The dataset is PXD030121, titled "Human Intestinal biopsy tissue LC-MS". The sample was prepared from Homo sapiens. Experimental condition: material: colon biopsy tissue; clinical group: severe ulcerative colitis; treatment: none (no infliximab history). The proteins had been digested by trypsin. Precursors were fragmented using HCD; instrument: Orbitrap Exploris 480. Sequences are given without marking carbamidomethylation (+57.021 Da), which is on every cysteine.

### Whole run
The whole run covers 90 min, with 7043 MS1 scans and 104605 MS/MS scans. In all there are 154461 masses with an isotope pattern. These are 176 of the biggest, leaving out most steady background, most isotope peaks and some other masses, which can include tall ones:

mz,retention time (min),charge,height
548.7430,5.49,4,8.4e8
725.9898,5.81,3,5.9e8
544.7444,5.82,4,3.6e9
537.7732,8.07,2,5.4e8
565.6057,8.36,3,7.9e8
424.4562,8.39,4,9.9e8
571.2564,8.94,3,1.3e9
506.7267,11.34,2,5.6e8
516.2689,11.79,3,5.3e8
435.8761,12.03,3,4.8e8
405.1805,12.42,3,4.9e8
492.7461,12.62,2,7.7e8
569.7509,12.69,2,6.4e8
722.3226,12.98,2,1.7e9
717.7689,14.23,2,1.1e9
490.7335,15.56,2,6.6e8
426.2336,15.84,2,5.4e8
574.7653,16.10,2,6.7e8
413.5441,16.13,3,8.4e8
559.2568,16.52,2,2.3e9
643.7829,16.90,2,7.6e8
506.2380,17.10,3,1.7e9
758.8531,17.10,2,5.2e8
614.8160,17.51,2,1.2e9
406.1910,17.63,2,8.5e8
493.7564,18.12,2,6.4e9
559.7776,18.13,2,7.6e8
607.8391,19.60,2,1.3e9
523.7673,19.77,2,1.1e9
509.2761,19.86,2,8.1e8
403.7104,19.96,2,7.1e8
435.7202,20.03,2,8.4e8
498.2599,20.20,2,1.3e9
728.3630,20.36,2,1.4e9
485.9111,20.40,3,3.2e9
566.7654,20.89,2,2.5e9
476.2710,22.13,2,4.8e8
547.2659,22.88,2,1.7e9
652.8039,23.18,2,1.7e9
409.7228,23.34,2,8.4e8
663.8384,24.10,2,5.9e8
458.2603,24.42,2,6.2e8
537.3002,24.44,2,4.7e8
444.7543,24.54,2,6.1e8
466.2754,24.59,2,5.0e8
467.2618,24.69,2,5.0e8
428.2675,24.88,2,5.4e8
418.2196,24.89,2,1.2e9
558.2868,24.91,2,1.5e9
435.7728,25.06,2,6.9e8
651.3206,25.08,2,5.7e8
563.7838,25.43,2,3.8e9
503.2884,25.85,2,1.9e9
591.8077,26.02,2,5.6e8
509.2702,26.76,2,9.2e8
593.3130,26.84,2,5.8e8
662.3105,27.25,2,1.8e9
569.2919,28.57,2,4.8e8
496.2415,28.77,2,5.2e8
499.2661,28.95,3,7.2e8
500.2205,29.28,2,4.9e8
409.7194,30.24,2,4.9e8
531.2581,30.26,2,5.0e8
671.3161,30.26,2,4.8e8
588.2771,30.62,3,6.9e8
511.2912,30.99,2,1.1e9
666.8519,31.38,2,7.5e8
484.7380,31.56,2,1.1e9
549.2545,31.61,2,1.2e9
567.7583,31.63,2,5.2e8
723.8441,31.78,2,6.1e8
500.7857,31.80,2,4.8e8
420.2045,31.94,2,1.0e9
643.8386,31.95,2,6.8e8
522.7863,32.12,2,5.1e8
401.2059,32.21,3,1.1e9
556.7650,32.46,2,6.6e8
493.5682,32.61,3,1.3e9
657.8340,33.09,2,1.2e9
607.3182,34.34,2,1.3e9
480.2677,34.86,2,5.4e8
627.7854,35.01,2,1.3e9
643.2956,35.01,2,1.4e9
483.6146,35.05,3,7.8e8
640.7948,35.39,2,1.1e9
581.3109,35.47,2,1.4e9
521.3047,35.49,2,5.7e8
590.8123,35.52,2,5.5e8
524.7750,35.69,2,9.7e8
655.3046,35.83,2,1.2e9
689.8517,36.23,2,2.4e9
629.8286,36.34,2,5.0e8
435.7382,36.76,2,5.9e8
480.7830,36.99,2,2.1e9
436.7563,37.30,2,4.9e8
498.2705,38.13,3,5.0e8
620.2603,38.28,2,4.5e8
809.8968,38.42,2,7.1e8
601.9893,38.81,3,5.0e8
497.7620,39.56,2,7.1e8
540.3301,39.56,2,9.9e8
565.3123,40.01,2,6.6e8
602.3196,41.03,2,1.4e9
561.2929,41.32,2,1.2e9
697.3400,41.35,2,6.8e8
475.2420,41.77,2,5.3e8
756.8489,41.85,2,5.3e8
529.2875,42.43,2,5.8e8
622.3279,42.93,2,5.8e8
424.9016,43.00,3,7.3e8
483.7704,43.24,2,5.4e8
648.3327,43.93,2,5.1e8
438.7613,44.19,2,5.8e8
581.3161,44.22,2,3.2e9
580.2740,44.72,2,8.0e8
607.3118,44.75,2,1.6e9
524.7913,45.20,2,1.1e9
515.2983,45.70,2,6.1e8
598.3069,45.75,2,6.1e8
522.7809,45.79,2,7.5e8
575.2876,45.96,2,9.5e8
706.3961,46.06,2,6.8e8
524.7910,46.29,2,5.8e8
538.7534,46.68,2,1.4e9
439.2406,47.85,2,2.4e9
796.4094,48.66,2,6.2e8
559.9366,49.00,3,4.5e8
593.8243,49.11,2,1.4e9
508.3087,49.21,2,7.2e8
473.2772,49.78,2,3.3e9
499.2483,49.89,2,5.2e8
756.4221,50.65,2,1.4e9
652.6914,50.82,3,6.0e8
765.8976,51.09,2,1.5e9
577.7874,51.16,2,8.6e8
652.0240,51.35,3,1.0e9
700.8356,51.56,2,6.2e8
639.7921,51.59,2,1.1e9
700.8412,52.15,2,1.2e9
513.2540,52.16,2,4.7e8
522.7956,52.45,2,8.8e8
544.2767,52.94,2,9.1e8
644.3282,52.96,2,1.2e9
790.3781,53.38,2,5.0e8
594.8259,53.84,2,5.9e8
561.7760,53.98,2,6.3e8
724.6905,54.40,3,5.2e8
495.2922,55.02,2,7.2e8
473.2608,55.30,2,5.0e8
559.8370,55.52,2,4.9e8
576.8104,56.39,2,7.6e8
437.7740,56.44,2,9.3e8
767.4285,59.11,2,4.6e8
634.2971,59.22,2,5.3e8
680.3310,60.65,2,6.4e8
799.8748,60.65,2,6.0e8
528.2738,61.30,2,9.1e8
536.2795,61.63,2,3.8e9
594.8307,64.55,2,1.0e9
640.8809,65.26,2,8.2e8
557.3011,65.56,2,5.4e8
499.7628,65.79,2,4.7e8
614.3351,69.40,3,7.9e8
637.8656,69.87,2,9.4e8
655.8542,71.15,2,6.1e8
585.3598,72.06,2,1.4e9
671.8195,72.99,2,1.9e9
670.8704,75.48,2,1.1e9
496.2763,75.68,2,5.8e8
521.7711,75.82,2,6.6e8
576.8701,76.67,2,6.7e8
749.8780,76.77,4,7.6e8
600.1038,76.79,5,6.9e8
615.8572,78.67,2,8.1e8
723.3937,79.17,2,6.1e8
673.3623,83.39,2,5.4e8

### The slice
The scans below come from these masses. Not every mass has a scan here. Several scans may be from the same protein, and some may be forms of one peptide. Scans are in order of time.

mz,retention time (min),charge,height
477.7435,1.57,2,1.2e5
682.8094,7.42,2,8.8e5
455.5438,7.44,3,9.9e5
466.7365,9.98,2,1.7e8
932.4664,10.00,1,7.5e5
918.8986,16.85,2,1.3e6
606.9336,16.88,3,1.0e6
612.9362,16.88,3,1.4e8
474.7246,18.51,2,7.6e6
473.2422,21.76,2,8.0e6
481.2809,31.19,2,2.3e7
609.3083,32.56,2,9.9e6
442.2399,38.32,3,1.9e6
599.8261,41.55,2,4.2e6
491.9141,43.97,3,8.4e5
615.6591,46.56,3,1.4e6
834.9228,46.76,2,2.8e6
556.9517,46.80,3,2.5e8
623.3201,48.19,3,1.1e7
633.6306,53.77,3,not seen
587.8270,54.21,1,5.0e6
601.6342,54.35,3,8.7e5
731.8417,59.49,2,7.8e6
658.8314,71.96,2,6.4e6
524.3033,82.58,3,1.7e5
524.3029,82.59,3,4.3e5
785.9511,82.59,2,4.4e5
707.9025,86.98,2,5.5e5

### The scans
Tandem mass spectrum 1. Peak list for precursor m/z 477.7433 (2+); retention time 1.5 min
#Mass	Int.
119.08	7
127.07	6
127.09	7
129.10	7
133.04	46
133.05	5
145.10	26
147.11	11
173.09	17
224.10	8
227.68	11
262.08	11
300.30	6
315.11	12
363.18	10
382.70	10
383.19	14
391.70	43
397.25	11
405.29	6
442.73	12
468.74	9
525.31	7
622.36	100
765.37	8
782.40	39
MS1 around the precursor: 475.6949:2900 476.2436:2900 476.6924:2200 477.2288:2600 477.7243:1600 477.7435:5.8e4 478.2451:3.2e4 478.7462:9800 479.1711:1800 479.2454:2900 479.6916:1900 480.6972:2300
Proposed peptides:
  ATCPQHLK 0.99
Ion assignments: 129.10: y1-H2O, 133.04: immonium C(cam), 145.10: a2, 147.11: y1, 173.09: b2, 262.08: int. TC, 315.11: b3-H2O, 363.18: int. PQH, 383.19: y6-NH3++, 391.70: y6++, 397.25: y3, 468.74: parent-H2O++, 525.31: y4, 622.36: y5, 765.37: y6-NH3, 782.40: y6

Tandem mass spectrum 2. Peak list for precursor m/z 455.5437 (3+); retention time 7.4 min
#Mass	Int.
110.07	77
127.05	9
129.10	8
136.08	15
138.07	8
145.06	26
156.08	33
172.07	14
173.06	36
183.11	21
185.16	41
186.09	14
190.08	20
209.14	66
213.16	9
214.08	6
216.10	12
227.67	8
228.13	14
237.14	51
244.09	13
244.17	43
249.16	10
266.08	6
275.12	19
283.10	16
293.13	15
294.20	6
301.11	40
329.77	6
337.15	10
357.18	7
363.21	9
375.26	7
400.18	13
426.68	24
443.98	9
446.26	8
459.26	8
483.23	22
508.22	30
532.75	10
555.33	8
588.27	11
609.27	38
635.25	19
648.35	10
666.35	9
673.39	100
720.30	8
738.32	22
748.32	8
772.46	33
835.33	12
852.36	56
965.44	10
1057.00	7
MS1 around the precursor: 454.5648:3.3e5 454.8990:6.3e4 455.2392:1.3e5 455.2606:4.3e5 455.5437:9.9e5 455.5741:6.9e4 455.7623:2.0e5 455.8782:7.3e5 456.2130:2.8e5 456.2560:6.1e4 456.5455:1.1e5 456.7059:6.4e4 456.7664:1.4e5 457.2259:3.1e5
Proposed peptides:
  DGQVINETSQHH 0.99
Ion assignments: 110.07: immonium H, 138.07: y1-H2O, 145.06: a2, 156.08: y1, 173.06: b2, 185.16: int. VI-CO, 186.09: int. GQ, 213.16: int. VI, 216.10: int. SQ, 228.13: int. QV, 244.09: int. NE, 275.12: y2-H2O, 283.10: b3-H2O, 293.13: y2, 301.11: b3, 357.18: int. INE, 400.18: b4, 426.68: y7++, 483.23: y8++, 508.22: y4, 532.75: y9++, 588.27: y10-NH3++, 609.27: y5, 720.30: y6-H2O, 738.32: y6, 835.33: y7-NH3, 852.36: y7, 965.44: y8

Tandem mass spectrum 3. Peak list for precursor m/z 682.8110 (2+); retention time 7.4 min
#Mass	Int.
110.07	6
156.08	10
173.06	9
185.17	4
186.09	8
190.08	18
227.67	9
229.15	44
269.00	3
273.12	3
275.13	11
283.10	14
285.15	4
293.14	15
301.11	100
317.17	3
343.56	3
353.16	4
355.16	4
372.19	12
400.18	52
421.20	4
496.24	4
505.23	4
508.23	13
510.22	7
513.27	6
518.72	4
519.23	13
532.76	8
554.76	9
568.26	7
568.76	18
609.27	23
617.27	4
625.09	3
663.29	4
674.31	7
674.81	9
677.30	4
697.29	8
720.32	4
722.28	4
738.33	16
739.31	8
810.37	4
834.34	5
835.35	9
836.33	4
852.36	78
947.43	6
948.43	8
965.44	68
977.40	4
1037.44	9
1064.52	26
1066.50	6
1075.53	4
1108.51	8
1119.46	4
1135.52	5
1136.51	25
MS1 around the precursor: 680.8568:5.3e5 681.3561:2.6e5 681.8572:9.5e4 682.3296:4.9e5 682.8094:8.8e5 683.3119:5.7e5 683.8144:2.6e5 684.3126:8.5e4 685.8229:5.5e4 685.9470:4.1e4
Same neutral mass as scan 2, at another charge and at about the same time. Shared peaks include scan 2's b4, y1, y2, y4, y5, y7, y8 and y9++.
Proposed peptides:
  DGQVINETSQHH 0.99
Ion assignments: 110.07: immonium H, 156.08: y1, 173.06: b2, 186.09: int. GQ, 273.12: a3, 275.13: y2-H2O, 283.10: b3-H2O, 293.14: y2, 301.11: b3, 353.16: int. SQH, 372.19: a4, 400.18: b4, 496.24: b5-NH3, 508.23: y4, 513.27: b5, 532.76: y9++, 609.27: y5, 834.34: y7-H2O, 852.36: y7, 947.43: y8-H2O, 965.44: y8

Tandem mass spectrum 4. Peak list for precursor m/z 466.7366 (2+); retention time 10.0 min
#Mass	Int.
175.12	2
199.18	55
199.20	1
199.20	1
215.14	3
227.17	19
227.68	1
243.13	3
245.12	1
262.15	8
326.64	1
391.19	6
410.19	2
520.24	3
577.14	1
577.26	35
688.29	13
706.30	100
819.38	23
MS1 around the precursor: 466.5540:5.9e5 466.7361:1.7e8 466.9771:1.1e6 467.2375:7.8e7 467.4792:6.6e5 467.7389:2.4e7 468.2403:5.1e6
Proposed peptides:
  LLEGEESR 0.99
Ion assignments: 175.12: y1, 199.18: a2, 215.14: int. LE-CO, 227.17: b2, 243.13: int. LE, 245.12: y2-NH3, 262.15: y2, 391.19: y3, 410.19: y7++, 520.24: y4, 577.26: y5, 688.29: y6-H2O, 706.30: y6, 819.38: y7

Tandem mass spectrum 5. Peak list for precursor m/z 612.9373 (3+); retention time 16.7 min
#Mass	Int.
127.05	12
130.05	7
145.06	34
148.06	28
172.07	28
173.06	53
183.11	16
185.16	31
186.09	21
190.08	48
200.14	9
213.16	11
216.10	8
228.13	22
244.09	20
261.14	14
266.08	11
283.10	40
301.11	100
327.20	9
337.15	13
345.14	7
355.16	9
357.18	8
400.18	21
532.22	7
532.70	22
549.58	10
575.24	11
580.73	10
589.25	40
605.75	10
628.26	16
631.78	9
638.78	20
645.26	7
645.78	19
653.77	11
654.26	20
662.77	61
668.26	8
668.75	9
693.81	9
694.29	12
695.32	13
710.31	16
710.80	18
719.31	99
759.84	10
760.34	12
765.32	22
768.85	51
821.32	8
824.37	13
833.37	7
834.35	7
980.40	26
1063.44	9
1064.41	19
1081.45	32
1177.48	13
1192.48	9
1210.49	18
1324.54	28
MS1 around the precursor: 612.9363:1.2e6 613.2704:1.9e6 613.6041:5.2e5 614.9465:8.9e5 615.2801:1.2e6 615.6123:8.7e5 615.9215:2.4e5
Relative to scan 2, the neutral mass is about 472.18 Da heavier. Shared peaks include scan 2's b2, b3 and b4. Shifted by that mass: that scan's y1 to 628.26 (y5 here), y2 to 765.32 (y6 here), y4 to 980.40 (y8 here), y5 to 1081.45 (y9 here), y6 to 1210.49 (y10 here).
Proposed peptides:
  DGQVINETSQHHDDLE 0.99
Ion assignments: 130.05: y1-H2O, 145.06: a2, 148.06: y1, 173.06: b2, 185.16: int. VI-CO, 186.09: int. GQ, 200.14: int. QV-CO, 213.16: int. VI, 216.10: int. SQ, 228.13: int. QV, 244.09: int. NE, 261.14: y2, 283.10: b3-H2O, 301.11: b3, 327.20: int. VIN, 345.14: int. NET, 357.18: int. INE, 400.18: b4, 532.22: y9-H2O++, 605.75: y10++, 628.26: y5, 653.77: y11-H2O++, 654.26: y11-NH3++, 662.77: y11++, 710.31: y12-H2O++, 710.80: y12-NH3++, 719.31: y12++, 759.84: y13-H2O++, 760.34: y13-H2O++ M+1, 765.32: y6, 768.85: y13++, 824.37: y14-NH3++, 980.40: y8, 1063.44: y9-H2O, 1081.45: y9, 1192.48: y10-H2O, 1210.49: y10, 1324.54: y11

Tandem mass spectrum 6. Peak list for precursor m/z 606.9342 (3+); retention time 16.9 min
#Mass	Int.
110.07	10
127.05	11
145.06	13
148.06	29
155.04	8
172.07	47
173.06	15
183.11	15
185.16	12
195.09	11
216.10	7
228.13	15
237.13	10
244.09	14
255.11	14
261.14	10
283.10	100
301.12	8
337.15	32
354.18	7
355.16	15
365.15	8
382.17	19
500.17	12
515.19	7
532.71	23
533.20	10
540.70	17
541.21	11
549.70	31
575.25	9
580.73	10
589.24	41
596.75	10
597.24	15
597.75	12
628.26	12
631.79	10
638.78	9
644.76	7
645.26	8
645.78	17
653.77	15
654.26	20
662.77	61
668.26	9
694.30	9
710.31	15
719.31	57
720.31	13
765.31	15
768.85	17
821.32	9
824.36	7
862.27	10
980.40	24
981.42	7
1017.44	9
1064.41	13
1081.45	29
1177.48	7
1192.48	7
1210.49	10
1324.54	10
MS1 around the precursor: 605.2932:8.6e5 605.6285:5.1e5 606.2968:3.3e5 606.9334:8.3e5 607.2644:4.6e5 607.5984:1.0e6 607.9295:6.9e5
Against scan 5, the neutral mass is about 18.01 Da lighter. Shared peaks include scan 5's y6, y8, y9, y10, y11, y11++, y12++ and y13++. Shifted by that mass: scan 5's b2 to 155.04, b3 to 283.10, b4 to 382.17.
Proposed peptides:
  D[-18.0106]GQVINETSQHHDDLE 0.80
  other 0.20
Ion assignments: 110.07: immonium H, 127.05: a2, 148.06: y1, 155.04: b2, 216.10: int. SQ, 228.13: int. QV, 244.09: int. NE, 255.11: a3, 261.14: y2, 283.10: b3, 354.18: a4, 365.15: b4-NH3, 382.17: b4, 532.71: y9-NH3++, 596.75: y10-H2O++, 597.24: y10-NH3++, 628.26: y5, 653.77: y11-H2O++, 654.26: y11-NH3++, 662.77: y11++, 710.31: y12-H2O++, 719.31: y12++, 765.31: y6, 768.85: y13++, 824.36: y14-NH3++, 980.40: y8, 1081.45: y9, 1192.48: y10-H2O, 1210.49: y10, 1324.54: y11

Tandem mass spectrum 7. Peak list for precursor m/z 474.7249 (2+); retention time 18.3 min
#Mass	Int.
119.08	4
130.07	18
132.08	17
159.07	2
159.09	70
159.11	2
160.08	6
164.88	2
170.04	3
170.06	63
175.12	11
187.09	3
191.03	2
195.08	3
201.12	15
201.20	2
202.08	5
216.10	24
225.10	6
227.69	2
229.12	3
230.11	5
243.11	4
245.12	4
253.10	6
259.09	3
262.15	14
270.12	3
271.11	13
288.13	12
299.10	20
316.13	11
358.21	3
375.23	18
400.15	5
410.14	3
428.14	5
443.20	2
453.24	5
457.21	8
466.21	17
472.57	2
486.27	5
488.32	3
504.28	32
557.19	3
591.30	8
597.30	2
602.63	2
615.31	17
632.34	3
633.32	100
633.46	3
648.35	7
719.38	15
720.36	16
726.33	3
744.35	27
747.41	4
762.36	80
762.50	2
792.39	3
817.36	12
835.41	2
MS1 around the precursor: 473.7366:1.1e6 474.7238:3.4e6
Proposed peptides:
  WEEELSR 0.99
Ion assignments: 159.09: immonium W, 175.12: y1, 201.12: int. LS, 245.12: y2-NH3, 259.09: int. EE, 262.15: y2, 288.13: a2, 316.13: b2, 358.21: y3-NH3, 375.23: y3, 466.21: parent-NH3++, 486.27: y4-H2O, 504.28: y4, 615.31: y5-H2O, 633.32: y5, 744.35: y6-H2O, 762.36: y6

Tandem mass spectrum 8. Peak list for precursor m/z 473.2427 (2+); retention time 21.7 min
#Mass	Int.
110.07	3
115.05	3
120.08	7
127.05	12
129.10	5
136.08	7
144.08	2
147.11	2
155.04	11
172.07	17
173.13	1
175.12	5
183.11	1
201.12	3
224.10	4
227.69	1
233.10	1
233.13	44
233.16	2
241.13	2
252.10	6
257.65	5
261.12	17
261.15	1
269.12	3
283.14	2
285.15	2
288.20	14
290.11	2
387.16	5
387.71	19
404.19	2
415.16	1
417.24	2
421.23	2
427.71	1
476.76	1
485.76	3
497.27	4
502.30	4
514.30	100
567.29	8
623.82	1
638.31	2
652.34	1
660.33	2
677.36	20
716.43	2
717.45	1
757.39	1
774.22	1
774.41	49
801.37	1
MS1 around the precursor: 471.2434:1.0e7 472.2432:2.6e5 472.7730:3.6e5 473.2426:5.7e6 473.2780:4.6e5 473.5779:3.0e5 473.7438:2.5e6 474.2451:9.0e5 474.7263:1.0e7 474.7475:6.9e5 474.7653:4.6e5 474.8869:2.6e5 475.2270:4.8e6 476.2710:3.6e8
Proposed peptides:
  GNPYPELR 0.99
Ion assignments: 136.08: immonium Y, 144.08: a2, 155.04: b2-NH3, 172.07: b2, 175.12: y1, 233.13: int. PY-CO, 241.13: a3, 252.10: b3-NH3, 257.65: y4++, 261.12: int. PY, 269.12: b3, 288.20: y2, 387.71: y6++, 415.16: b4-NH3, 417.24: y3, 497.27: y4-NH3, 514.30: y4, 660.33: y5-NH3, 677.36: y5, 757.39: y6-NH3, 774.41: y6

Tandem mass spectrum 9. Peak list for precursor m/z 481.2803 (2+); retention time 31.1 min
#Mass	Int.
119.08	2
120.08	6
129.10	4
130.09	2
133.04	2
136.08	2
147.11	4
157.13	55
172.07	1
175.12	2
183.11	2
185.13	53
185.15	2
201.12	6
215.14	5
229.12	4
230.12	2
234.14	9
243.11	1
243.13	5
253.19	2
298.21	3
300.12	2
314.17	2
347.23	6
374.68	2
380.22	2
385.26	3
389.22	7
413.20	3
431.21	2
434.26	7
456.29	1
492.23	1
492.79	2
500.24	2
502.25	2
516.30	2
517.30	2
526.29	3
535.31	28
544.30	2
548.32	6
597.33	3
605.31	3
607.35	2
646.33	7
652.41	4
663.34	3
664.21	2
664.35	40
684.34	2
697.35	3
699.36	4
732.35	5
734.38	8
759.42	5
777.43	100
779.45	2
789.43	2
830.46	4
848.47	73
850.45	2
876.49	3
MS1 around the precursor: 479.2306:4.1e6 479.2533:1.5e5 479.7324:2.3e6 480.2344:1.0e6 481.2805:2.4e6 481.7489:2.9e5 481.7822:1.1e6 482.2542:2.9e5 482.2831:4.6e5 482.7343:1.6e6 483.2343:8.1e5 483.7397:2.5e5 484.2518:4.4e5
Proposed peptides:
  IALETSLSK 0.99
Ion assignments: 129.10: y1-H2O, 130.09: y1-NH3, 147.11: y1, 157.13: a2, 183.11: int. SL-H2O, 185.13: b2, 201.12: int. SL, 215.14: int. LE-CO, 234.14: y2, 243.13: int. LE, 298.21: b3, 314.17: int. ALE, 347.23: y3, 380.22: y7-H2O++, 389.22: y7++, 431.21: int. LETS, 434.26: y4, 517.30: y5-H2O, 535.31: y5, 597.33: b6-H2O, 646.33: y6-H2O, 664.35: y6, 759.42: y7-H2O, 777.43: y7, 830.46: y8-H2O, 848.47: y8
Probably co-isolated: LDADYPLR (2+), giving 175.12: y1, 229.12: b2, 385.26: y3, 548.32: y4, 663.34: y5, 734.38: y6

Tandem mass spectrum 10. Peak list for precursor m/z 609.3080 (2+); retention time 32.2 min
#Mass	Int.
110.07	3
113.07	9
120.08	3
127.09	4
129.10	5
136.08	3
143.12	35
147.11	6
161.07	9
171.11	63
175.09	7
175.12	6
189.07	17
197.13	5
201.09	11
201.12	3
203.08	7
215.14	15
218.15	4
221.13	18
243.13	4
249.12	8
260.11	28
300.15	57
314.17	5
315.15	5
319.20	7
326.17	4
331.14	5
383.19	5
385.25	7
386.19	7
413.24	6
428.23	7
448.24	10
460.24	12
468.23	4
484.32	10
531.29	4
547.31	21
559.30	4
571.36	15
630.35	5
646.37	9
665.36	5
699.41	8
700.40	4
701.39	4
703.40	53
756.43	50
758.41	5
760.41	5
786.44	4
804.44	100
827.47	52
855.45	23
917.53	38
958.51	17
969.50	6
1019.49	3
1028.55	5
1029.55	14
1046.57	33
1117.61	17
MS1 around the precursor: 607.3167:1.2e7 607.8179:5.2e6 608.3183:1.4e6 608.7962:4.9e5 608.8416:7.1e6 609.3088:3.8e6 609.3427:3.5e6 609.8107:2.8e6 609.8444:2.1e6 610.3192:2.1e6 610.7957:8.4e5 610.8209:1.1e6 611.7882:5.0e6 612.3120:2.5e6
Proposed peptides:
  GMAMAGQSPVLR 0.99
Ion assignments: 161.07: a2, 175.12: y1, 189.07: b2, 260.11: b3, 331.14: int. AMAG, 484.32: y4, 571.36: y5, 699.41: y6, 756.43: y7, 827.47: y8, 958.51: y9, 1029.55: y10

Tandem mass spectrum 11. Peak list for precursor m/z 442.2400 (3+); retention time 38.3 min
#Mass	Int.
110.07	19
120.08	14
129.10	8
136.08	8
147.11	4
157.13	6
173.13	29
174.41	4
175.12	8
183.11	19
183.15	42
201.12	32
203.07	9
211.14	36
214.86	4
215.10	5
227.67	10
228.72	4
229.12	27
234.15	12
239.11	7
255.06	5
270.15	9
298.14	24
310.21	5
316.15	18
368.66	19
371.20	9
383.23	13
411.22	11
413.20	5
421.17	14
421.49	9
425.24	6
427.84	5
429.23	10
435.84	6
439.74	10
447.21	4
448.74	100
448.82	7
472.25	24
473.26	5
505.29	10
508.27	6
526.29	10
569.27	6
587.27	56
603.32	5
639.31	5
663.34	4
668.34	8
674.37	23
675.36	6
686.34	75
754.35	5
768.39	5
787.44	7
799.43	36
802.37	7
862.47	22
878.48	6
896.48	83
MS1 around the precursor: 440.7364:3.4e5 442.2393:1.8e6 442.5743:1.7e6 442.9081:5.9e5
Proposed peptides:
  LDSLPLVDTHSK 0.99
Ion assignments: 110.07: immonium H, 129.10: y1-H2O, 147.11: y1, 183.15: int. LP-CO, 201.12: a2, 203.07: int. DS, 211.14: int. LP, 215.10: int. VD, 229.12: b2, 234.15: y2, 239.11: int. TH, 298.14: b3-H2O, 310.21: int. PLV, 316.15: b3, 371.20: y3, 411.22: b4-H2O, 413.20: int. DSLP, 425.24: int. PLVD, 429.23: b4, 439.74: y8-H2O++, 448.74: y8++, 472.25: y4, 505.29: y9++, 508.27: b5-H2O, 526.29: b5, 569.27: y5-H2O, 587.27: y5, 668.34: y6-H2O, 686.34: y6, 799.43: y7, 878.48: y8-H2O, 896.48: y8

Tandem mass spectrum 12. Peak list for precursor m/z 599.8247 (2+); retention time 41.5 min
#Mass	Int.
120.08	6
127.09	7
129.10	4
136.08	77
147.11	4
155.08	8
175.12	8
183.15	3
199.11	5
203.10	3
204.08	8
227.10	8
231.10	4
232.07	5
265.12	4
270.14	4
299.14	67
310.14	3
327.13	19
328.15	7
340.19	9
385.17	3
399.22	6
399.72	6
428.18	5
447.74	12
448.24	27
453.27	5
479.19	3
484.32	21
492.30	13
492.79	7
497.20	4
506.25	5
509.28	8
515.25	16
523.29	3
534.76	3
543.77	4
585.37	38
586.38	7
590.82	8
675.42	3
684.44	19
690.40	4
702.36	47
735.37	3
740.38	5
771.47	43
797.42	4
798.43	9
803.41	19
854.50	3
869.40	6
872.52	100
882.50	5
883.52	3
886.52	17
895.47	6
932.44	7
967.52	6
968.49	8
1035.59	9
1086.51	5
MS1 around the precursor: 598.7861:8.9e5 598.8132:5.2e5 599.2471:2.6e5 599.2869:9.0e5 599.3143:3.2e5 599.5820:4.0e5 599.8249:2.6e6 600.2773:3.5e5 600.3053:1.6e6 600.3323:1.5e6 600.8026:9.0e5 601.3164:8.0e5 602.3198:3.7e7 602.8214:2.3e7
Proposed peptides:
  YYTSVTPVLR 0.99
Ion assignments: 136.08: immonium Y, 175.12: y1, 199.11: int. TP, 265.12: int. YT, 299.14: a2, 327.13: b2, 428.18: b3, 484.32: y4, 497.20: b4-H2O, 509.28: y9-H2O++, 585.37: y5, 590.82: parent-H2O++, 684.44: y6, 771.47: y7, 854.50: y8-H2O, 872.52: y8, 1035.59: y9

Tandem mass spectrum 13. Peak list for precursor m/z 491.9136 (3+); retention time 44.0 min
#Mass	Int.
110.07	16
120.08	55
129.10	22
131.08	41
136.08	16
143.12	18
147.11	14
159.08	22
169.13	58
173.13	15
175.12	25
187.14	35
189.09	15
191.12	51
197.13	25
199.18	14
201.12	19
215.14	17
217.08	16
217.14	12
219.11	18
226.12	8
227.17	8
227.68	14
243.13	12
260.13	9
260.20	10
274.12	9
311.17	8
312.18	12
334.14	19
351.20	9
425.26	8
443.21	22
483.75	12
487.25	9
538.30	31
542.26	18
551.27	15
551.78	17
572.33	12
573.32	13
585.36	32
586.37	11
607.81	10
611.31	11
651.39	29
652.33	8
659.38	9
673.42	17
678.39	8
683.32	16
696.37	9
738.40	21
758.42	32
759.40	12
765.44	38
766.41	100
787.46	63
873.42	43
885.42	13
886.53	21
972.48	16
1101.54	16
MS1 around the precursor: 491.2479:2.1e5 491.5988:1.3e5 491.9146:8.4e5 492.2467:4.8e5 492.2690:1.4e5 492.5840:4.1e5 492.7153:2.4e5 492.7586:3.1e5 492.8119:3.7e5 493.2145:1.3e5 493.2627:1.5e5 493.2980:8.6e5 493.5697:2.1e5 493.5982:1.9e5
Proposed peptides:
  SATLEVDGEFLHR 0.99
Ion assignments: 110.07: immonium H, 120.08: immonium F, 131.08: a2, 159.08: b2, 175.12: y1, 260.13: b3, 312.18: y2, 334.14: int. GEF, 425.26: y3, 542.26: y9-H2O++, 551.27: y9++, 551.78: y9++ M+1, 572.33: y4, 607.81: y10++, 873.42: y7, 972.48: y8, 1101.54: y9

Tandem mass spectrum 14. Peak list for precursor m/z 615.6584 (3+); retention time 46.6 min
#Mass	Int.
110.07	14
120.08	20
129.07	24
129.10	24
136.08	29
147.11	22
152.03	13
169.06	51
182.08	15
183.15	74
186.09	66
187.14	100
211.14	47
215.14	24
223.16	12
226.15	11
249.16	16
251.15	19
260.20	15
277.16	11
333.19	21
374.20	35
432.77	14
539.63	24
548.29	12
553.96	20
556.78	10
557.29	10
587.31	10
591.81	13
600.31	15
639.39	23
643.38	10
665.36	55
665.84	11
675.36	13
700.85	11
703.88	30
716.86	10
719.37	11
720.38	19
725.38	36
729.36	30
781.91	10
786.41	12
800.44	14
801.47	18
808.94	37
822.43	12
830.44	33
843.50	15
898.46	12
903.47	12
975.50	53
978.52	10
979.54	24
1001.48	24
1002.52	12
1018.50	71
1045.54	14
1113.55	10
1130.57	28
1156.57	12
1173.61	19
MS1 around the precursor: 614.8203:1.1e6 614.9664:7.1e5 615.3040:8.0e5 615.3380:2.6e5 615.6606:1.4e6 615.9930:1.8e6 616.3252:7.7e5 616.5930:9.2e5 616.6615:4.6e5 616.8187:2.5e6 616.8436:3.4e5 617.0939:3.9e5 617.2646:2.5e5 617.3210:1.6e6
Proposed peptides:
  GQPIYIQFSNHK[+43.0058]ELK 0.90
Ion assignments: 110.07: immonium H, 120.08: immonium F, 129.10: y1-H2O, 136.08: immonium Y, 147.11: y1, 169.06: b2-NH3, 186.09: b2, 260.20: y2, 553.96: y13+++, 587.31: y9++, 716.86: y11-NH3++, 725.38: y11++, 781.91: y12++, 830.44: y13++, 898.46: y7, 1045.54: y8, 1130.57: b10-H2O, 1156.57: y9-NH3, 1173.61: y9

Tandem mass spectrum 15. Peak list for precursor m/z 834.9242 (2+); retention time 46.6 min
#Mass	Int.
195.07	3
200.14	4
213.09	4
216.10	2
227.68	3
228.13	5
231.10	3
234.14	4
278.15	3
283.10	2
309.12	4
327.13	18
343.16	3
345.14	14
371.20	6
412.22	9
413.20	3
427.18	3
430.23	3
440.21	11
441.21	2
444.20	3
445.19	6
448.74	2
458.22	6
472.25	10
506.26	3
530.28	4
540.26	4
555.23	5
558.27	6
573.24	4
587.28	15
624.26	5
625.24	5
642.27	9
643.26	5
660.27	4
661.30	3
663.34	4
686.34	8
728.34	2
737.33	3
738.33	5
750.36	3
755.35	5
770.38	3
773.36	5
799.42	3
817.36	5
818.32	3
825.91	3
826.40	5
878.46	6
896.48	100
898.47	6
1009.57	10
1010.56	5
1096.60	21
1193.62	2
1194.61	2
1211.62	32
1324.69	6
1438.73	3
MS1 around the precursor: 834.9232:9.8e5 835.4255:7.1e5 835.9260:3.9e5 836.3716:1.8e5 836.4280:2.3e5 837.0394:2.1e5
Relative to scan 11, this peptide measures about 344.14 Da heavier. Recurring here: that scan's y2, y3, y4, y5, y6, y7, y8 and y8++. Moved by the same mass: scan 11's b2 to 573.24 (b5 here), b3 to 660.27 (b6 here), b4 to 773.36 (b7 here).
Proposed peptides:
  ETNLDSLPLVDTHSK 0.99
Ion assignments: 200.14: int. NL-CO, 213.09: b2-H2O, 216.10: int. TN, 228.13: int. NL, 231.10: b2, 234.14: y2, 327.13: b3-H2O, 343.16: int. NLD, 345.14: b3, 371.20: y3, 430.23: a4, 440.21: b4-H2O, 448.74: y8++, 458.22: b4, 472.25: y4, 555.23: b5-H2O, 573.24: b5, 587.28: y5, 642.27: b6-H2O, 643.26: b6-NH3, 660.27: b6, 663.34: int. PLVDTH, 686.34: y6, 755.35: b7-H2O, 773.36: b7, 799.42: y7, 825.91: parent-H2O++, 826.40: parent-NH3++, 878.46: y8-H2O, 896.48: y8, 1009.57: y9, 1096.60: y10, 1193.62: y11-H2O, 1194.61: y11-NH3, 1211.62: y11, 1324.69: y12, 1438.73: y13

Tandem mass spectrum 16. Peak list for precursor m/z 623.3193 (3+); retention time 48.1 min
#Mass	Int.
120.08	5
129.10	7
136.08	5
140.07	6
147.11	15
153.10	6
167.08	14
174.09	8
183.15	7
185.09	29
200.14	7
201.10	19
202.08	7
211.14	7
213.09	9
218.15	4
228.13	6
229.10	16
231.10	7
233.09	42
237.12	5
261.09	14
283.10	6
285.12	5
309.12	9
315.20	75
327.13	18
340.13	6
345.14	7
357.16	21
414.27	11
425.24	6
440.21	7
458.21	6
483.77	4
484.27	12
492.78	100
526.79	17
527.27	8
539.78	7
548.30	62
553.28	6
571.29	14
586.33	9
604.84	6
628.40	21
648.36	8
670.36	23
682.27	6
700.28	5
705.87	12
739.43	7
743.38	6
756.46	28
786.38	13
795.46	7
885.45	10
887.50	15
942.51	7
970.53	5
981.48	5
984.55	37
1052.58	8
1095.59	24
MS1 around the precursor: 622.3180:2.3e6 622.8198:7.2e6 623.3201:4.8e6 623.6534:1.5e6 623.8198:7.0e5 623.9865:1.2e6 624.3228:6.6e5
Compared with scan 15, the neutral mass is about 199.10 Da heavier. The peaks in common include scan 15's b2 and b3. Moved by the same mass, divided by the ion's charge: scan 15's y5 to 786.38 (y6 here), y6 to 885.45 (y7 here), y8 to 1095.59 (y9 here), y8++ to 548.30 (y9++ here).
Proposed peptides:
  ETNLDSLPLVDTHSK[+43.0058]R 0.85
  other 0.15
Ion assignments: 213.09: b2-H2O, 231.10: b2, 327.13: b3-H2O, 345.14: b3, 425.24: int. PLVD, 539.78: y9-NH3++, 548.30: y9++, 553.28: y4-NH3, 604.84: y10++, 648.36: y11++, 705.87: y12++, 786.38: y6, 885.45: y7, 1095.59: y9

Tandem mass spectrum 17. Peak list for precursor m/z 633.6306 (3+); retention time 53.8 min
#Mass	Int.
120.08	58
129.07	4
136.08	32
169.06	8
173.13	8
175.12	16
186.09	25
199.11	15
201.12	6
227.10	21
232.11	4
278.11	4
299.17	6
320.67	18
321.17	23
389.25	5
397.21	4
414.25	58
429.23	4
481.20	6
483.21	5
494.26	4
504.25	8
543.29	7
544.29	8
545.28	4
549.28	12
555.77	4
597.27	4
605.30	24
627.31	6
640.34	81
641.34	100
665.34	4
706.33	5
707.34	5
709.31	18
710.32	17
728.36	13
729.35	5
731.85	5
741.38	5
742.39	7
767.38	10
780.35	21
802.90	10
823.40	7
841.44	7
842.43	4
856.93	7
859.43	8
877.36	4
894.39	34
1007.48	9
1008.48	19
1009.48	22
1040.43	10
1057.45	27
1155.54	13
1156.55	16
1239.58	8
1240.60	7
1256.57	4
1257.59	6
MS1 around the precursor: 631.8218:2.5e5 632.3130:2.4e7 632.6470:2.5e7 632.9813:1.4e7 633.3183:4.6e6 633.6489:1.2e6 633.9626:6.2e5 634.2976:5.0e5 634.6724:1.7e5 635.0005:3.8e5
Proposed peptides:
  LSLDGQNIYNACCTLR picked at isotope +1 0.80
  LSLDGQN[+0.9840]IYNACCTLR 0.10
Ion assignments (best match): 136.08: immonium Y, 173.13: a2, 175.12: y1, 201.12: b2, 389.25: y3, 429.23: b4, 549.28: y4, 709.31: y5, 728.36: b7, 780.35: y6, 841.44: b8, 877.36: y7-NH3, 894.39: y7, 1040.43: y8-NH3, 1057.45: y8

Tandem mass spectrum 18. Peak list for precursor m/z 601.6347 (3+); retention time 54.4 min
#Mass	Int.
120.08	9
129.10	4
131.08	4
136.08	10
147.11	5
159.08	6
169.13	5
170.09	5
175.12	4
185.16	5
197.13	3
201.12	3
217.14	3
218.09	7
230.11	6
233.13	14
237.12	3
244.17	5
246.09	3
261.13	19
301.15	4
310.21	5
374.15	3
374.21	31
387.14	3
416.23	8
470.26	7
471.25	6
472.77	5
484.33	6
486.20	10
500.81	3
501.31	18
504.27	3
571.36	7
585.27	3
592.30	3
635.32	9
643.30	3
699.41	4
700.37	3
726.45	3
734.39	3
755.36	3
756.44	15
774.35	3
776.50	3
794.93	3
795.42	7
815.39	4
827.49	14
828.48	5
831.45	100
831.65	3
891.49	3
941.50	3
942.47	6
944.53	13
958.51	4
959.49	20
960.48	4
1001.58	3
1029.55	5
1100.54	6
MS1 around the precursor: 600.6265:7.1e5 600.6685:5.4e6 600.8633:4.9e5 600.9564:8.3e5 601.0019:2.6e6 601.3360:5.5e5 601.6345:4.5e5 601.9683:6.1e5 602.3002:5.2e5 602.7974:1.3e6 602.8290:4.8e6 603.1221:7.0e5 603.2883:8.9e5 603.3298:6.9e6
Compared with scan 10, the neutral mass is about 585.28 Da heavier. Shared peaks include scan 10's y1, y4, y5, y6, y7, y8, y9 and y10. Shifted by that mass: that scan's b2 to 774.35 (b9 here).
Proposed peptides:
  SAAAVDAGMAMAGQSPVLR 0.99
Ion assignments: 131.08: a2, 159.08: b2, 175.12: y1, 230.11: b3, 301.15: b4, 471.25: y9-NH3++, 484.33: y4, 571.36: y5, 643.30: b8, 699.41: y6, 756.44: y7, 774.35: b9, 827.49: y8, 941.50: y9-NH3, 958.51: y9, 1029.55: y10

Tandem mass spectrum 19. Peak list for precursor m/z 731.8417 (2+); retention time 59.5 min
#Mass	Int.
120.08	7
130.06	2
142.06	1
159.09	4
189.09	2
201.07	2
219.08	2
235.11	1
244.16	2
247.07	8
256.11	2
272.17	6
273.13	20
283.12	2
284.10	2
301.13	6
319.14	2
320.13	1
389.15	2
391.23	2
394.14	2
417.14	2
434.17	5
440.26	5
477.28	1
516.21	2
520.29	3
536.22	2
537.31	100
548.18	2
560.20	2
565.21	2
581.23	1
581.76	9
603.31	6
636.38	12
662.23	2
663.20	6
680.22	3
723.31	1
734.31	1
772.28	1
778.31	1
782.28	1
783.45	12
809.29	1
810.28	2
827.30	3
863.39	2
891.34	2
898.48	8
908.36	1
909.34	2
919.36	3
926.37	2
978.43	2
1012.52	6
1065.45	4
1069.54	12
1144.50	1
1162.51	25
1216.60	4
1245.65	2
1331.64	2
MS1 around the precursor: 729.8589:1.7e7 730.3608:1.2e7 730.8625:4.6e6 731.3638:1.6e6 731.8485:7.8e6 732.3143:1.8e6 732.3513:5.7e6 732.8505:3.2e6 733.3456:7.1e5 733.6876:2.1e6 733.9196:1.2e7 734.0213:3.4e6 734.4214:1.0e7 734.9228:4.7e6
Proposed peptides:
  MDFGNDFVPPAPR 0.99
Ion assignments: 120.08: immonium F, 219.08: a2, 247.07: b2, 272.17: y2, 319.14: int. FGN, 320.13: int. DFG, 394.14: b3, 434.17: int. DFGN, 440.26: y4, 520.29: y5-NH3, 537.31: y5, 548.18: b5-NH3, 565.21: b5, 636.38: y6, 662.23: b6-H2O, 783.45: y7, 809.29: b7-H2O, 810.28: b7-NH3, 827.30: b7, 898.48: y8, 908.36: b8-H2O, 909.34: b8-NH3, 926.37: b8, 1012.52: y9, 1069.54: y10, 1216.60: y11, 1331.64: y12

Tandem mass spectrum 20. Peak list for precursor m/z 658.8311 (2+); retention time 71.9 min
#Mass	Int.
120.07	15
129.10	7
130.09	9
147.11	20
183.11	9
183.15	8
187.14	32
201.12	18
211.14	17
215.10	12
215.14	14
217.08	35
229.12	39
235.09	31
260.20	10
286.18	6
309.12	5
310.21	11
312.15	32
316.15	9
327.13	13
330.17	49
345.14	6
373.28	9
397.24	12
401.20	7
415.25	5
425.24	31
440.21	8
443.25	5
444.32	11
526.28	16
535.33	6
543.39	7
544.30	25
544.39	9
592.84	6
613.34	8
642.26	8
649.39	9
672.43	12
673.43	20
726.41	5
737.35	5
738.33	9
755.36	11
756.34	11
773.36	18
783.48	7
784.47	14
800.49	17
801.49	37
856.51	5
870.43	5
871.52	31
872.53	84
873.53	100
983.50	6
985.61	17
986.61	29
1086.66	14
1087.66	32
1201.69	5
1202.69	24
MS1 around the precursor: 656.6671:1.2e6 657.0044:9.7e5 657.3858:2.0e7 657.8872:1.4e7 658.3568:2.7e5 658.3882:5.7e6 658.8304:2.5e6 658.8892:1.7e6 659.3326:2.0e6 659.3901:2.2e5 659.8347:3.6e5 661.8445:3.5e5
Relative to scan 15, this peptide measures about 352.19 Da lighter. Shared peaks include scan 15's b3 and b7. Moved by the same mass: scan 15's y4 to 120.07 (y1 here), y5 to 235.09 (y2 here), y8 to 544.30 (y5 here).
Proposed peptides:
  ETNLDSLPLVDT 0.99
Ion assignments: 120.07: y1, 217.08: y2-H2O, 235.09: y2, 310.21: int. PLV, 316.15: y3-H2O, 327.13: b3-H2O, 345.14: b3, 425.24: int. PLVD, 440.21: b4-H2O, 526.28: y5-H2O, 544.30: y5, 726.41: y7-H2O, 755.36: b7-H2O, 756.34: b7-NH3, 773.36: b7, 983.50: b9

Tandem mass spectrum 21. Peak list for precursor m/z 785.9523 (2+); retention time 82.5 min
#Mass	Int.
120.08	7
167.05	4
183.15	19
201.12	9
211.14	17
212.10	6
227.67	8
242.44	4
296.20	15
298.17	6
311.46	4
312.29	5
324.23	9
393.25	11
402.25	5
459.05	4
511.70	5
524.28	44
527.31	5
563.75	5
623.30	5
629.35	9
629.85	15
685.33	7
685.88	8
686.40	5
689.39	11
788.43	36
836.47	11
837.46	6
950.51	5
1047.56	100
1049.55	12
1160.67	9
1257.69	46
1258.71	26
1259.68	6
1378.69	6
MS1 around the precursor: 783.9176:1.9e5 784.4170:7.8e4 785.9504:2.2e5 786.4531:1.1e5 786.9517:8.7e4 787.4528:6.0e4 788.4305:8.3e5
Proposed peptides:
  ISLPLPNFSSLNLR 0.99
Ion assignments: 120.08: immonium F, 183.15: int. LP-CO, 201.12: b2, 211.14: int. LP, 212.10: int. PN, 296.20: b3-H2O, 298.17: int. SLP, 324.23: int. LPL, 393.25: b4-H2O, 402.25: y3, 524.28: y9++, 629.35: y11++, 685.88: y12++, 689.39: y6, 836.47: y7, 950.51: y8, 1047.56: y9, 1257.69: y11

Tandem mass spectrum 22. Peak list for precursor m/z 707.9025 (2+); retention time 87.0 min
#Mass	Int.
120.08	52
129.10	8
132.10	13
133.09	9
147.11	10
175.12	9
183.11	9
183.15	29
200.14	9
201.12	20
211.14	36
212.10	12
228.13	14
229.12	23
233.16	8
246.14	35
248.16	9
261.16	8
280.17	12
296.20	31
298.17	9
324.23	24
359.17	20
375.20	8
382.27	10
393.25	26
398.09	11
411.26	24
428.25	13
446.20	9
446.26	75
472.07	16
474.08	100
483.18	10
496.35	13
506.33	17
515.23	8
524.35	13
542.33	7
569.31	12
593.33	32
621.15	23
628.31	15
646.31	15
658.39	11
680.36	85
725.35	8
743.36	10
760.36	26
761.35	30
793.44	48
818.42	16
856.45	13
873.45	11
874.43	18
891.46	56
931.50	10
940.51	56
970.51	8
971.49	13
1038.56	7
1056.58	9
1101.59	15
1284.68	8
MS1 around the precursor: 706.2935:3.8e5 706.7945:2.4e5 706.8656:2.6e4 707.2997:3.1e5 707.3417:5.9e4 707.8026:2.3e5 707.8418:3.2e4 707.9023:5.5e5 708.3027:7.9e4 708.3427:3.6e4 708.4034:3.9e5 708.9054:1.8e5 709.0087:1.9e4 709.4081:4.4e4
Against scan 21, this peptide measures about 156.10 Da lighter. Recurring here: scan 21's b2. Moved by the same mass: that scan's y3 to 246.14 (y2 here), y7 to 680.36 (y6 here), y9 to 891.46 (y8 here), y11 to 1101.59 (y10 here).
Proposed peptides:
  ISLPLPNFSSLNL 0.99
Ion assignments: 120.08: immonium F, 132.10: y1, 183.11: b2-H2O, 183.15: int. LP-CO, 201.12: b2, 211.14: int. LP, 212.10: int. PN, 228.13: y2-H2O, 229.12: y2-NH3, 246.14: y2, 280.17: int. SLP-H2O, 296.20: b3-H2O, 298.17: int. SLP, 324.23: int. LPL, 359.17: int. PNF, 393.25: b4-H2O, 411.26: b4, 428.25: y4-H2O, 446.20: int. PNFS, 446.26: y4, 496.35: a5, 506.33: b5-H2O, 524.35: b5, 569.31: int. PLPNF, 646.31: int. PNFSSL, 680.36: y6, 873.45: y8-H2O, 874.43: y8-NH3, 891.46: y8, 1038.56: b10-H2O, 1056.58: b10, 1101.59: y10, 1284.68: y12-NH3

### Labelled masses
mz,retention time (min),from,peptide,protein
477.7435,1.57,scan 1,ATCPQHLK,ICAM3
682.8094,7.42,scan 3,DGQVINETSQHH,VIM
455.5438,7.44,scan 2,DGQVINETSQHH,VIM
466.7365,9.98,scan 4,LLEGEESR,VIM (or a close relative)
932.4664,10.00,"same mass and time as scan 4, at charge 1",LLEGEESR,VIM (or a close relative)
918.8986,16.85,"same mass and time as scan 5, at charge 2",DGQVINETSQHHDDLE,VIM
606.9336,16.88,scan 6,D[-18.0106]GQVINETSQHHDDLE (uncertain),"VIM, if the peptide is right"
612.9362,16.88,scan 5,DGQVINETSQHHDDLE,VIM
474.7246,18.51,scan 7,WEEELSR,ICAM3
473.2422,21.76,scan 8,GNPYPELR,ICAM3
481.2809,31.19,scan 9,IALETSLSK,ICAM3
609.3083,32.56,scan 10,GMAMAGQSPVLR,PTBP1
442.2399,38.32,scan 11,LDSLPLVDTHSK,VIM
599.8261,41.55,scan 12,YYTSVTPVLR,PTBP1
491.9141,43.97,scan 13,SATLEVDGEFLHR,ICAM3
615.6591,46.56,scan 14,GQPIYIQFSNHK[+43.0058]ELK,PTBP1
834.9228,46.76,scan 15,ETNLDSLPLVDTHSK,VIM
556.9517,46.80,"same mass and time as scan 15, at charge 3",ETNLDSLPLVDTHSK,VIM
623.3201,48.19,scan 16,ETNLDSLPLVDTHSK[+43.0058]R,VIM
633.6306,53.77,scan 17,LSLDGQNIYNACCTLR picked at isotope +1 (uncertain),PTBP1
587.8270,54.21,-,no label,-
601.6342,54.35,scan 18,SAAAVDAGMAMAGQSPVLR,PTBP1
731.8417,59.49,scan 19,MDFGNDFVPPAPR,RTN4
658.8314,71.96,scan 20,ETNLDSLPLVDT,VIM
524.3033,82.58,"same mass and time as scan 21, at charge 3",ISLPLPNFSSLNLR,VIM
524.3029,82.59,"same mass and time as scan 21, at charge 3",ISLPLPNFSSLNLR,VIM
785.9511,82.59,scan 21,ISLPLPNFSSLNLR,VIM
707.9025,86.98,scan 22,ISLPLPNFSSLNL,VIM

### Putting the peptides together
- Scans 1, 7, 8, 9 and 13: 5 peptides of Intercellular adhesion molecule 3 (ICAM3, P32942). These scans cover residues 63-71, 157-163, 376-388, 405-412 and 427-434 of its 547 residues.
- Scans 2, 3, 4, 5, 11, 15, 16, 20, 21 and 22: 9 peptides of Vimentin (VIM, P08670). These scans cover residues 403-440 and 451-466 of its 466 residues. 1 of the peptides could also come from a close relative. Scan 6 may belong here too.
- Scans 10, 12, 14, 17 and 18: 5 peptides of Polypyrimidine tract-binding protein 1 (PTBP1, P26599). These scans cover residues 113-137, 167-185 and 239-254 of its 557 residues.